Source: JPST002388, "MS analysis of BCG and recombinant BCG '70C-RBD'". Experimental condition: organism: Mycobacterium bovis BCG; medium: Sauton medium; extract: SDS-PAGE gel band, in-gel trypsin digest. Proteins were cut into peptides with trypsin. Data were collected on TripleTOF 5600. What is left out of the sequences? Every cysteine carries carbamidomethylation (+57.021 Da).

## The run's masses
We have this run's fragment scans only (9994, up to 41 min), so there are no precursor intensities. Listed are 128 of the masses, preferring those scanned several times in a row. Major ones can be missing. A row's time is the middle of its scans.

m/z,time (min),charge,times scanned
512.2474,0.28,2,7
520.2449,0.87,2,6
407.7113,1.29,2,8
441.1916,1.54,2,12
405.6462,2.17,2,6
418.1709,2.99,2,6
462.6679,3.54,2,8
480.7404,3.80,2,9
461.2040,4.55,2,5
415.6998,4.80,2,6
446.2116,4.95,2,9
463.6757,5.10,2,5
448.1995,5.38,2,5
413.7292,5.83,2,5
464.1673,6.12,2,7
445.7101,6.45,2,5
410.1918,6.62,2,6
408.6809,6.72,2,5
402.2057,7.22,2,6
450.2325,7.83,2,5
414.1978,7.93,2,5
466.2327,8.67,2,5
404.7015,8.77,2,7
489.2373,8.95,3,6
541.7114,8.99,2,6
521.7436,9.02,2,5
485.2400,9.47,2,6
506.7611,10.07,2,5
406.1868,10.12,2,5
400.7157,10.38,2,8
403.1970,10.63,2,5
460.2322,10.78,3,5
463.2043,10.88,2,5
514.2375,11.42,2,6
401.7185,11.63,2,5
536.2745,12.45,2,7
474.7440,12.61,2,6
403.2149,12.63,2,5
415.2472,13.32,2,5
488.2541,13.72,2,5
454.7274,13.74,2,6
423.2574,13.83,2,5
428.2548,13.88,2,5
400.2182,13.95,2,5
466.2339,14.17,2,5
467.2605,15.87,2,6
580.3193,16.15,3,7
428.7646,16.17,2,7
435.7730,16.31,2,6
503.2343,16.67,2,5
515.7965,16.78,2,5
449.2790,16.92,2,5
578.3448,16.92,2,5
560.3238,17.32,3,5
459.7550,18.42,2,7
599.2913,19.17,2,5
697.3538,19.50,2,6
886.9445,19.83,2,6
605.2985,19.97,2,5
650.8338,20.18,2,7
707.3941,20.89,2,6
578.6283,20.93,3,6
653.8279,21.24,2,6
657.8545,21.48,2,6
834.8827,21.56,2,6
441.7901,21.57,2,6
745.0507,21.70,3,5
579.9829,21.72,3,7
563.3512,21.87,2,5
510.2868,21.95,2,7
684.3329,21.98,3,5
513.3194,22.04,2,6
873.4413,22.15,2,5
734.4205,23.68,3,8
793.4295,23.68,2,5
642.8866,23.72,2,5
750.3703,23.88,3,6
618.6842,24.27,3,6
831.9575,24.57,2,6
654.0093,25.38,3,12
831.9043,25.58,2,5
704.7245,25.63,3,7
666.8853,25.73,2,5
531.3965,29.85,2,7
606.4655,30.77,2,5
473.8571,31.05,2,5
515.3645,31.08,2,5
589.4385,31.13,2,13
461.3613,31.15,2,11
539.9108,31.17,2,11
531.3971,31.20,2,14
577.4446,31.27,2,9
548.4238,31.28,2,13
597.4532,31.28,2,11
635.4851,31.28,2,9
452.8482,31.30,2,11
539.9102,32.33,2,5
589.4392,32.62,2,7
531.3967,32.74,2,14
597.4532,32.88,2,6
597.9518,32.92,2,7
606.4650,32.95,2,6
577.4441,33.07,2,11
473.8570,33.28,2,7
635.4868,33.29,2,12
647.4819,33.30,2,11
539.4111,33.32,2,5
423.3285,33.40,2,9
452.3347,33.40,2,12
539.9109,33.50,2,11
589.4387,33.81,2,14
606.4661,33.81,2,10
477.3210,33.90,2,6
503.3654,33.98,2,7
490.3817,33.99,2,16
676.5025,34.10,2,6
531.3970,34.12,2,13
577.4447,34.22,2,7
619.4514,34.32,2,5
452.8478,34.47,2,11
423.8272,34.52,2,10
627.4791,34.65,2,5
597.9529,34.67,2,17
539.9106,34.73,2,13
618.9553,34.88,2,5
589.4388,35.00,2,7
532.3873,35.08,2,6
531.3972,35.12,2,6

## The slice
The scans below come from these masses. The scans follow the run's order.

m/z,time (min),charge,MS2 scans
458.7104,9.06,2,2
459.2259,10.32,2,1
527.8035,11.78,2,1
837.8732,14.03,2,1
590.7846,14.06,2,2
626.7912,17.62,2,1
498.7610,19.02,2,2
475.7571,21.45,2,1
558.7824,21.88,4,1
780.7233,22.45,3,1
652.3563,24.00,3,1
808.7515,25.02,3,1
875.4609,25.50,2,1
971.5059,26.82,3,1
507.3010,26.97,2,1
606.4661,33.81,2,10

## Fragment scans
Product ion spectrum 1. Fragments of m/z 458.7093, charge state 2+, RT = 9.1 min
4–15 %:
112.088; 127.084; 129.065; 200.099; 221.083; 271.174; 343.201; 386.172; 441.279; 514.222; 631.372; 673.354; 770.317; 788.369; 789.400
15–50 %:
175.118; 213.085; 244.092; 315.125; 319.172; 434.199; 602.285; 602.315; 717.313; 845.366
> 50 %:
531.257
Explained peaks:
y1 +R	175.118
y3 +SG	319.172
y4 +D	434.199
y5 +P	531.257
y6 +A	602.285
y7 +D	717.313
y8 +A	788.369
y9 +G	845.366
b2 +AG	129.065
b3 +A	200.099
b4 +D	315.125
b5 +A	386.172
y5-NH3	514.222
y8-H2O	770.317
int PD	213.085
int GAD	244.092
imm(R-NH3)	112.088
Sequence: AGADAPDSGR - 99%

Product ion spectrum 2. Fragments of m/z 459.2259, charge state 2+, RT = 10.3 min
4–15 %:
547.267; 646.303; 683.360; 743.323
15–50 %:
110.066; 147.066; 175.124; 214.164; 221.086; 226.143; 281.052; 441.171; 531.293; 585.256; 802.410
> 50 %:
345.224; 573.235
Explained peaks:
y1 +R	175.124
y3 +LG	345.224
y5 +AD	531.293
y6 +D	646.303
y7 +R	802.410
b5	573.235
b7 +LG	743.323
b4-NH3	441.171
b4-NH3^2	221.086
Sequence: DRDADLGR - 99%

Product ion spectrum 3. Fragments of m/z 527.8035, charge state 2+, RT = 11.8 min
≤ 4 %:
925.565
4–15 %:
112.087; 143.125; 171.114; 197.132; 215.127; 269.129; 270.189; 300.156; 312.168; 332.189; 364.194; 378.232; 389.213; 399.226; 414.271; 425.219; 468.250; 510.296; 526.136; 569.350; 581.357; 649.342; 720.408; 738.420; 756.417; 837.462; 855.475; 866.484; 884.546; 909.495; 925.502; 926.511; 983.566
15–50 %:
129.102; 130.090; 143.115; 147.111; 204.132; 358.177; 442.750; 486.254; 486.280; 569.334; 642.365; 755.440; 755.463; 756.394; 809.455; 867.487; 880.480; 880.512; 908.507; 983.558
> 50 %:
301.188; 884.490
Explained peaks:
y1 +K	147.111
y4 +GGA	332.189
y5 +G	389.213
y6 +P	486.280
y7 +R	642.365
y8 +L	755.463
y8^2	378.232
y9 +E	884.490
y9^2	442.750
y10 +V	983.566
b2 +AV	171.114
b3 +E	300.156
b5 +LR	569.334
b9	837.462
b10 +A	908.507
y1-H2O	129.102
y1-NH3	130.090
y8-NH3	738.420
y9-H2O	866.484
y9-NH3	867.487
b6-NH3	649.342
a2	143.115
a9	809.455
a10	880.512
int PGGG	269.129
int LR	270.189
imm(R-NH3)	112.087
b10 isotope	909.495
Sequence: AVELRPGGGAK - 99%

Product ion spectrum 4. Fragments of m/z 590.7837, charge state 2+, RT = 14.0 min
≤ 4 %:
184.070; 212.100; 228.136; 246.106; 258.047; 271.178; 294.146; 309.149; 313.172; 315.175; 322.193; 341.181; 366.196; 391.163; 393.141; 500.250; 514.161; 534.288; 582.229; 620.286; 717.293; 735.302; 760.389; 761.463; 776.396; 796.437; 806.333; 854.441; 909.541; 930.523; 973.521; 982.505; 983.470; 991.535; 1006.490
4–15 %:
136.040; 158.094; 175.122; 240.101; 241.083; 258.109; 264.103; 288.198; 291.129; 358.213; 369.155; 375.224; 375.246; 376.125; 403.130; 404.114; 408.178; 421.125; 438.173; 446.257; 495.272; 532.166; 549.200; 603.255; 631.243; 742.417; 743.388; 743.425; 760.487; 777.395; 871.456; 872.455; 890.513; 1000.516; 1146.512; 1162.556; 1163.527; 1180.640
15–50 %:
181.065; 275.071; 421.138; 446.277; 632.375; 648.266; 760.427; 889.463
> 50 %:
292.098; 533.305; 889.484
Explained peaks:
y1 +R	175.122
y2 +L	288.198
y3 +S	375.224
y4 +A	446.277
y5 +S	533.305
y6 +V	632.375
y7 +Q	760.427
y8 +E	889.484
b2 +M(diox)Q	292.098
b3 +E	421.138
b4 +Q	549.200
b5 +V	648.266
b6 +S	735.302
b7 +A	806.333
b9 +SL	1006.490
y1-NH3	158.094
y2-NH3	271.178
y3-NH3	358.213
y7-H2O	742.417
y7-NH3	743.388
y8-H2O	871.456
y8-NH3	872.455
y9-NH3	1000.516
y9-H2O^2	500.250
b2-NH3	275.071
b3-H2O	403.130
b3-NH3	404.114
b4-NH3	532.166
b5-NH3	631.243
b6-H2O	717.293
a1	136.040
a2	264.103
a3	393.141
int QV	228.136
int QE-H2O	240.101
int SAS	246.106
int QE	258.109
Sequence: M(diox)QEQVSASLR - 90%

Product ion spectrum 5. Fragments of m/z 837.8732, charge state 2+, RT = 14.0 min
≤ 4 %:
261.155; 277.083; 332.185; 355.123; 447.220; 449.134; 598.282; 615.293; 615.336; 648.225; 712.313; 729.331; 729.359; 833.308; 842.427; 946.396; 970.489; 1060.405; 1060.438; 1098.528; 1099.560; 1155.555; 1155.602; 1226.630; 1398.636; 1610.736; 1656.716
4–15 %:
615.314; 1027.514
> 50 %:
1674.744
Explained peaks:
y2 +NK	261.155
y3 +A	332.185
y4 +D	447.220
y6 +PA	615.314
y7 +N	729.359
y8 +L	842.427
y9 +Q	970.489
y10 +G	1027.514
y11 +A	1098.528
y12 +G	1155.555
y13 +A	1226.630
y15 +GD	1398.636
b2 +M(ox)E	277.083
b4 +GD	449.134
b7 +AGA	648.225
b9 +GQ	833.308
b10 +L	946.396
b11 +N	1060.438
y6-NH3	598.282
y7-NH3	712.313
p	1674.744
Sequence: M(ox)EGDAGAGQLNPADANK - 99%

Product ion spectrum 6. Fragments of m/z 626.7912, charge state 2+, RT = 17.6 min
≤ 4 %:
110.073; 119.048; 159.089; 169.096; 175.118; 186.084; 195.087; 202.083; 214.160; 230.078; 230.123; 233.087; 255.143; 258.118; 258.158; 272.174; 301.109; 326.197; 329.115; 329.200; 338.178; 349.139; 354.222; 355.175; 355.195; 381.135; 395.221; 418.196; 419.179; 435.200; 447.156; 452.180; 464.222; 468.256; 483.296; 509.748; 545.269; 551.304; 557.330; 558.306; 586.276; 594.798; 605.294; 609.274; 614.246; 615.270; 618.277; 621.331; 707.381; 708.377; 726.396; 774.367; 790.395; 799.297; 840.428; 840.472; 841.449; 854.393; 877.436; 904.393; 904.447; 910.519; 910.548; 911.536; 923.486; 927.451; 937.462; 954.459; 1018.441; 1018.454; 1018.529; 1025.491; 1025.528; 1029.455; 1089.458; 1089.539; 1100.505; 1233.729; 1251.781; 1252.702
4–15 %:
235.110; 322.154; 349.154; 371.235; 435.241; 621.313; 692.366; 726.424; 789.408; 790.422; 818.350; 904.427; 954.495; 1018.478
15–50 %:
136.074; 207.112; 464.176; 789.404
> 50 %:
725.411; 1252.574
Explained peaks:
y1 +R	175.118
y2 +M(ox)	322.154
y3 +I	435.241
y4 +W	621.313
y5 +A	692.366
y6 +P	789.408
y6^2	395.221
y7 +D	904.427
y8 +N	1018.478
y8^2	509.748
y9 +A	1089.539
y9^2	545.269
b2 +YA	235.110
b3 +N	349.154
b4 +D	464.176
b7 +PAW	818.350
y2-CH4SO	258.158
y3-NH3	418.196
y4-CH4SO	557.330
y5-NH3^2	338.178
y6-CH4SO	725.411
y8-CH4SO	954.495
y9-CH4SO	1025.528
b4-NH3	447.156
b6-H2O	614.246
a2	207.112
p-CH4SO^2	594.798
p-NH3^2	618.277
p	1252.574
int PAW	355.175
int PAWI	468.256
imm(Y)	136.074
y6-CH4SO isotope	726.424
y6 isotope	790.422
Sequence: YANDPAWIM(ox)R - 99%

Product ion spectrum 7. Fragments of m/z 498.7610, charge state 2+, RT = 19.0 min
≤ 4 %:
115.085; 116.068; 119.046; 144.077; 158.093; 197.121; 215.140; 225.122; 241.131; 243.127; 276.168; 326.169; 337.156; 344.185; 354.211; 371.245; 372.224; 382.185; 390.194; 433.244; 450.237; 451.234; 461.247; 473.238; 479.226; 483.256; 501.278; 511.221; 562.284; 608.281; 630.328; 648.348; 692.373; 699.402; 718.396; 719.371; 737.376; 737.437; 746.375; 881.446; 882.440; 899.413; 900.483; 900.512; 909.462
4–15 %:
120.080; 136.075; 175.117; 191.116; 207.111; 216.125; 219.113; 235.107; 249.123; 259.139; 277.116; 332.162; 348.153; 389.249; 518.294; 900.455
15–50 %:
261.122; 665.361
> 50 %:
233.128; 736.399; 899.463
Explained peaks: nothing assigned
Sequence: not identified

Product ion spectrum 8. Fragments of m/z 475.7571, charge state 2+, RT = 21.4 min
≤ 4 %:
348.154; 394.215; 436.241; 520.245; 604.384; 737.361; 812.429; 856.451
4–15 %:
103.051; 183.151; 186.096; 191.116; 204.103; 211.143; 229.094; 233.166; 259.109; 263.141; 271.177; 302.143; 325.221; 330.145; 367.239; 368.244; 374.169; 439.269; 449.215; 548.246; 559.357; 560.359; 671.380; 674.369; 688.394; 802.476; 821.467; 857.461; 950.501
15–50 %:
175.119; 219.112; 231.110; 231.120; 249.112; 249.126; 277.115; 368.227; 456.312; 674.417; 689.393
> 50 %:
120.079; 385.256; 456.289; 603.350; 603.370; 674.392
Explained peaks:
y1 +R	175.119
y3 +PL	385.256
y4 +A	456.289
y5 +F	603.370
y6 +A	674.392
y7 +F	821.467
b2 +EF	277.115
b3 +A	348.154
y2-NH3	271.177
y3-H2O	367.239
y3-NH3	368.227
y4-NH3	439.269
b2-H2O	259.109
b3-H2O	330.145
b5-H2O	548.246
a2	249.126
p	950.501
int PL-CO	183.151
int FA-CO	191.116
int PL	211.143
int FA	219.112
imm(F)	120.079
Sequence: EFAFAPLR - 99%

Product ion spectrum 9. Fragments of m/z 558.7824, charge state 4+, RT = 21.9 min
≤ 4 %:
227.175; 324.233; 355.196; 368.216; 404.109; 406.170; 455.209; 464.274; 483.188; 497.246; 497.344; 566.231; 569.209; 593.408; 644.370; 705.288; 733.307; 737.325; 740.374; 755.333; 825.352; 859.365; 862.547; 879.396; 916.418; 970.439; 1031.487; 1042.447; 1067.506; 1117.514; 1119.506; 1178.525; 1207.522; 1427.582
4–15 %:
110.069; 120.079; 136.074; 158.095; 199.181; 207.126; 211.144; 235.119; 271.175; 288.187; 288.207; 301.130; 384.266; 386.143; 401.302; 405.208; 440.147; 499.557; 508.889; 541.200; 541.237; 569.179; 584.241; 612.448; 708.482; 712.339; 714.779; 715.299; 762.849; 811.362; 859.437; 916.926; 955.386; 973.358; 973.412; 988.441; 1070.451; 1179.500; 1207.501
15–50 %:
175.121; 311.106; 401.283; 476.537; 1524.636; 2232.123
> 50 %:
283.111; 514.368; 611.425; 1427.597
Explained peaks:
y1 +R	175.121
y2 +L	288.207
y3 +L	401.283
y4 +L	514.368
y5 +P	611.425
y6 +P	708.482
y8 +GP	862.547
b2 +M(diox)F	311.106
b3 +E	440.147
b4 +E	569.179
b7 +FKE	973.412
b8 +P	1070.451
b9 +H	1207.501
b11 +YG	1427.597
b11^3	476.537
b12 +P	1524.636
b12^2	762.849
b12^3	508.889
b13^2 +P	811.362
b13^3	541.237
b15^2 +PL	916.418
y1-NH3	158.095
y2-NH3	271.175
y3-NH3	384.266
y4-NH3	497.344
b7-H2O	955.386
b11-H2O^2	705.288
a2	283.111
a4	541.200
a8	1042.447
a9	1179.500
p	2232.123
int LL-CO	199.181
int PH-CO	207.126
int PL	211.144
int LL	227.175
int PH	235.119
int HY	301.130
int PLL	324.233
int KEP	355.196
int EFK	405.208
int PHYG	455.209
imm(H)	110.069
imm(F)	120.079
imm(Y)	136.074
b15^2 isotope	916.926
Sequence: M(diox)FEEFKEPHYGPPPLLLR - 85%

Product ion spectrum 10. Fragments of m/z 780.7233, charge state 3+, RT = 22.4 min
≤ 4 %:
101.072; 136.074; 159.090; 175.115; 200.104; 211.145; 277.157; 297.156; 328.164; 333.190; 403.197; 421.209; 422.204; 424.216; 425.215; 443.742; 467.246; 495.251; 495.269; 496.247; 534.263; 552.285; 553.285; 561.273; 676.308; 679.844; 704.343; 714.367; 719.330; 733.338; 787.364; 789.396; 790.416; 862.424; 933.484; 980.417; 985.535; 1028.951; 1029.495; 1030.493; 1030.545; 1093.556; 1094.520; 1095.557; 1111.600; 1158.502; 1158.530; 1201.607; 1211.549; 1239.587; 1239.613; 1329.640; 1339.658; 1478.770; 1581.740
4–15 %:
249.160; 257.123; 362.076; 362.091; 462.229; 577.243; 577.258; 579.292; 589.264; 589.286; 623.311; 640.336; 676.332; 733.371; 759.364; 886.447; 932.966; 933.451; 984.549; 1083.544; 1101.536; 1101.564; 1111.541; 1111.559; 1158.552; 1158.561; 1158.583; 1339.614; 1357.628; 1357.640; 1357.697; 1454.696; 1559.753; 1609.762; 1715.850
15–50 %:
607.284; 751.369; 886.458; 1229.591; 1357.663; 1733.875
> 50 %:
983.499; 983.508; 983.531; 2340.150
Explained peaks:
y1 +R	175.115
y3 +AS	333.190
y4 +E	462.229
y5 +D	577.258
y6 +V	676.332
y7 +L	789.396
y8 +P	886.458
y8^2	443.742
y9 +P	983.508
y10 +Q	1111.559
y12 +GA	1239.613
y15 +PAA	1478.770
y18 +PTG	1733.875
b2 +YL	277.157
b4 +GS	421.209
b5 +W	607.284
b6 +P	704.343
b8 +TG	862.424
b10 +PA	1030.493
b11 +A	1101.536
b12 +G	1158.561
b13 +A	1229.591
b14 +Q	1357.663
b15 +P	1454.696
y10-H2O	1093.556
y10-NH3	1094.520
y16-H2O^2	759.364
y18-H2O	1715.850
b4-H2O	403.197
b5-H2O	589.286
b7-H2O	787.364
b11-H2O	1083.544
b13-H2O	1211.549
b14-H2O	1339.658
a2	249.160
a5	579.292
a13	1201.607
a14	1329.640
p	2340.150
int AQ	200.104
int PL	211.145
int GAQ	257.123
int AQP	297.156
int AGAQ	328.164
int PTGPA	424.216
int PTGPAA	495.251
int PAAGAQ	496.247
imm(Q)	101.072
imm(Y)	136.074
imm(W)	159.090
Sequence: YLGSWPTGPAAGAQPPLVDEASR - 99%

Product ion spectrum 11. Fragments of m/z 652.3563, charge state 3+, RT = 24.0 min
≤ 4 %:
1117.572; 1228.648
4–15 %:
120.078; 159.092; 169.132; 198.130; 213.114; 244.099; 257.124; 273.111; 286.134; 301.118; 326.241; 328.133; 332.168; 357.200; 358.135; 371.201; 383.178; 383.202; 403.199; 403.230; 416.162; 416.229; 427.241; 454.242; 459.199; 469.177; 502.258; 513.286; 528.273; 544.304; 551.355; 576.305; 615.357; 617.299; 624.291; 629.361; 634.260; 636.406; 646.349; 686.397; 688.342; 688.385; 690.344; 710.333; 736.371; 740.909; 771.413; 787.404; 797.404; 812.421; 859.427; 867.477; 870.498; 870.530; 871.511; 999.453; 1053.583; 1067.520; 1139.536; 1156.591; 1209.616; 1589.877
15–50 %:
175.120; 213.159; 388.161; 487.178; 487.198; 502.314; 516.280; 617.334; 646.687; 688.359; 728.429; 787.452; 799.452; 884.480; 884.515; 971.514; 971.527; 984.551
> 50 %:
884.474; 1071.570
Explained peaks:
y1 +R	175.120
y3 +ID	403.230
y4 +V	502.314
y5 +D	617.334
y6 +A	688.359
y7 +V	787.452
y8 +P	884.480
y9 +S	971.514
y11 +AN	1156.591
b2 +VL	213.159
b3 +L	326.241
b5 +M(ox)A	544.304
b6 +A	615.357
b7 +L	728.429
b8 +A	799.452
b9 +A	870.498
b10 +N	984.551
b11 +S	1071.570
y2-NH3	273.111
y8-NH3	867.477
y10-H2O	1067.520
y11-NH3	1139.536
y12-H2O	1209.616
b6-CH4SO	551.355
b11-H2O	1053.583
p-H2O^3	646.349
p-NH3^3	646.687
int AAN	257.124
int VAD	286.134
int LM(ox)A	332.168
int LM(ox)AA	403.199
b9 isotope	871.511
Sequence: VLLM(ox)AALAANSPVADVIDR - 99%

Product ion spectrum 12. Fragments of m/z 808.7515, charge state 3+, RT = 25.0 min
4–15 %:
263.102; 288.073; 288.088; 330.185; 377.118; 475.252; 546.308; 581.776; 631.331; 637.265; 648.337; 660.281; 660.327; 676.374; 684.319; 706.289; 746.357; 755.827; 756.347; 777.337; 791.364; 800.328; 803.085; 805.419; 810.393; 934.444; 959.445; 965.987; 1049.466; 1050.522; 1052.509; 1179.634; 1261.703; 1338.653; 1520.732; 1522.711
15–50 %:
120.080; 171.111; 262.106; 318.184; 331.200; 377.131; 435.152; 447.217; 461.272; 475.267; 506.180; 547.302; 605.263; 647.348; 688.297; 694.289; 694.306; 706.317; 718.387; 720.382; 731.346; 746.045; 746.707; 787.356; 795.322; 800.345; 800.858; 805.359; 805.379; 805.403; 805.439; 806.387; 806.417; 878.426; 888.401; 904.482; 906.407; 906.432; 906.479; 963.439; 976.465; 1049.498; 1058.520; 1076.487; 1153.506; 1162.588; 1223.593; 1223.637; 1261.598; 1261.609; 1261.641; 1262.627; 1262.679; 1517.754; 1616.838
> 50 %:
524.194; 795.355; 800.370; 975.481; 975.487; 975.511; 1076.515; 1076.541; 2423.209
Explained peaks: nothing assigned
Sequence: unknown
Some peaks fit a peptide that may have been co-isolated: VTFIVDPNNEIQFVSATAGSVGR, 3+, precursor 807.75. Ions: b4 461.272, y5 475.267, y7 647.348, y8 718.387, y9 805.419, y10 904.482, b13 1517.754, b14 1616.838

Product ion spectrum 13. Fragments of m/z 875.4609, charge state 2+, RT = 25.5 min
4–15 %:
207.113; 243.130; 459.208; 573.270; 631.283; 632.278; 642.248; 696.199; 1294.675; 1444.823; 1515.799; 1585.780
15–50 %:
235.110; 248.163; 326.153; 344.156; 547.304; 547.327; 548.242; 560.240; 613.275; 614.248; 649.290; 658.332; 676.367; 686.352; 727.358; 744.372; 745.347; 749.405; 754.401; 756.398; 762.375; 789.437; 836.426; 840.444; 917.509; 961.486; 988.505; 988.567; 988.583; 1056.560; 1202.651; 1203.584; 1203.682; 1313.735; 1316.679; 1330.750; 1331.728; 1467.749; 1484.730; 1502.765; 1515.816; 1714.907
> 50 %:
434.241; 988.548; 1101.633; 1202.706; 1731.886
Explained peaks:
y2 +TK	248.163
y3 +W	434.241
y4 +L	547.327
y5 +E	676.367
y6 +I	789.437
y7 +Q	917.509
y8 +A	988.548
y9 +I	1101.633
y10 +T	1202.651
y11 +Q	1330.750
y12 +N	1444.823
y13 +A	1515.816
b2 +SF	235.110
b5 +ANQ	548.242
b6 +T	649.290
b7 +I	762.375
b9 +AQ	961.486
b11 +IE	1203.584
b12 +L	1316.679
b13 +W	1502.765
y5-H2O	658.332
y11-NH3	1313.735
y13-H2O^2	749.405
b6-H2O	631.283
b6-NH3	632.278
b7-H2O	744.372
b7-NH3	745.347
b10-H2O	1056.560
b13-H2O	1484.730
b14-H2O	1585.780
a2	207.113
int IE	243.130
int NQT	344.156
Sequence: SFANQTIAQIELWTK - 99%

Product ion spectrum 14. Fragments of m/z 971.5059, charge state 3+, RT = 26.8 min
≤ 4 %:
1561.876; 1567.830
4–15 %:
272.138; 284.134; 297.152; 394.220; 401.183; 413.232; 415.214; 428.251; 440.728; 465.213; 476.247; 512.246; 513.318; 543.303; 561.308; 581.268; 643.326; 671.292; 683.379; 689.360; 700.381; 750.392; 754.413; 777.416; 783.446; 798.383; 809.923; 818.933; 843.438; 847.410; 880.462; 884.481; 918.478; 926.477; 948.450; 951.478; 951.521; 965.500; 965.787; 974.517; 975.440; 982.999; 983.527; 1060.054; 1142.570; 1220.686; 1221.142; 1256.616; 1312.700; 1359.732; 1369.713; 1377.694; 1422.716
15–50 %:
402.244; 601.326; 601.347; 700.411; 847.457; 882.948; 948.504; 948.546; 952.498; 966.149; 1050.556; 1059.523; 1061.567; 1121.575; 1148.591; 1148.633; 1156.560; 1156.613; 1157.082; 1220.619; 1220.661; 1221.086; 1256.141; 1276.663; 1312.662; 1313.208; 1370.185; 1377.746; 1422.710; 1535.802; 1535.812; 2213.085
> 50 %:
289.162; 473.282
Explained peaks:
y2 +NR	289.162
y3 +I	402.244
y4 +A	473.282
y5 +Q	601.347
y6 +V	700.411
y7 +M(ox)	847.457
y8 +T	948.504
y9 +L	1061.567
y10 +S	1148.591
y11 +Q	1276.663
y12 +T	1377.694
y12^2	689.360
b8	880.462
b8^2	440.728
b9 +A	951.478
b9^2	476.247
b10 +V	1050.556
b11 +A	1121.575
b11^2	561.308
b12 +V	1220.661
b14 +SD	1422.716
b15 +I	1535.802
b16^2 +T	818.933
b17^2 +Q	882.948
b18^2 +S	926.477
b19^2 +L	982.999
b21 +TM(ox)	2213.085
b22^2 +V	1156.613
b23^2 +Q	1220.619
b24^2 +A	1256.141
b25^2 +I	1312.700
b26^2 +N	1369.713
y2-NH3	272.138
y6-NH3	683.379
y7-CH4SO	783.446
y8-CH4SO	884.481
y12-H2O	1359.732
b16-H2O^2	809.923
b19-NH3^2	974.517
p-H2O^3	965.500
int ETLA	415.214
Sequence: PARPDETLAVAVSDITQSLTM(ox)VQAINR - 99%

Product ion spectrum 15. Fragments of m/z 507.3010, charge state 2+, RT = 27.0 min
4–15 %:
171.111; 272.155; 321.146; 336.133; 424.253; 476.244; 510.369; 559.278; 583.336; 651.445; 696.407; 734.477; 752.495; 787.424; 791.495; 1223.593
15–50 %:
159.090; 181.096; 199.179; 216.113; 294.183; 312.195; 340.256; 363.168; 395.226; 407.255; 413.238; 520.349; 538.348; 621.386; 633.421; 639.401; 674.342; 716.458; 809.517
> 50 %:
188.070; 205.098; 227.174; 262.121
Explained peaks:
y1 +W	205.098
y2 +G	262.121
y3 +T	363.168
y4 +I	476.244
y6 +PT	674.342
y7 +L	787.424
b2 +LL	227.174
b3 +L	340.256
b5 +PT	538.348
b6 +I	651.445
b7 +T	752.495
b8 +G	809.517
y5-H2O	559.278
b5-H2O	520.349
b6-H2O	633.421
b7-H2O	734.477
b8-H2O	791.495
a2	199.179
a5	510.369
int ITG	272.155
int LPT-H2O	294.183
int LPT	312.195
int PTIT	413.238
imm(W)	159.090
Sequence: LLLPTITGW - 90%

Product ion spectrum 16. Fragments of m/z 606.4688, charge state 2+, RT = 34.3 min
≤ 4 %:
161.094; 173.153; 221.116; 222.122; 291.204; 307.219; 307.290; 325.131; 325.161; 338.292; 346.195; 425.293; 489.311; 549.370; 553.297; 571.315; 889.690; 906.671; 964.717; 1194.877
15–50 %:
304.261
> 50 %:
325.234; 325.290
Explained peaks: nothing assigned
Sequence: none found

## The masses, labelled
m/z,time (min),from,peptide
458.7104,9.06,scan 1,AGADAPDSGR
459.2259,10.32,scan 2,DRDADLGR
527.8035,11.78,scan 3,AVELRPGGGAK
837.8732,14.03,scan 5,M(ox)EGDAGAGQLNPADANK
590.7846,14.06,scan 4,M(diox)QEQVSASLR
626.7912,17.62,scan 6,YANDPAWIM(ox)R
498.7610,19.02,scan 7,not assigned
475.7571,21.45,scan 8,EFAFAPLR
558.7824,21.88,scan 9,M(diox)FEEFKEPHYGPPPLLLR
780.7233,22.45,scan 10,YLGSWPTGPAAGAQPPLVDEASR
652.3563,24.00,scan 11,VLLM(ox)AALAANSPVADVIDR
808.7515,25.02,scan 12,not assigned
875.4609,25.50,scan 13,SFANQTIAQIELWTK
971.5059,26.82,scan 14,PARPDETLAVAVSDITQSLTM(ox)VQAINR
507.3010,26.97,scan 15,LLLPTITGW
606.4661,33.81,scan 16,not assigned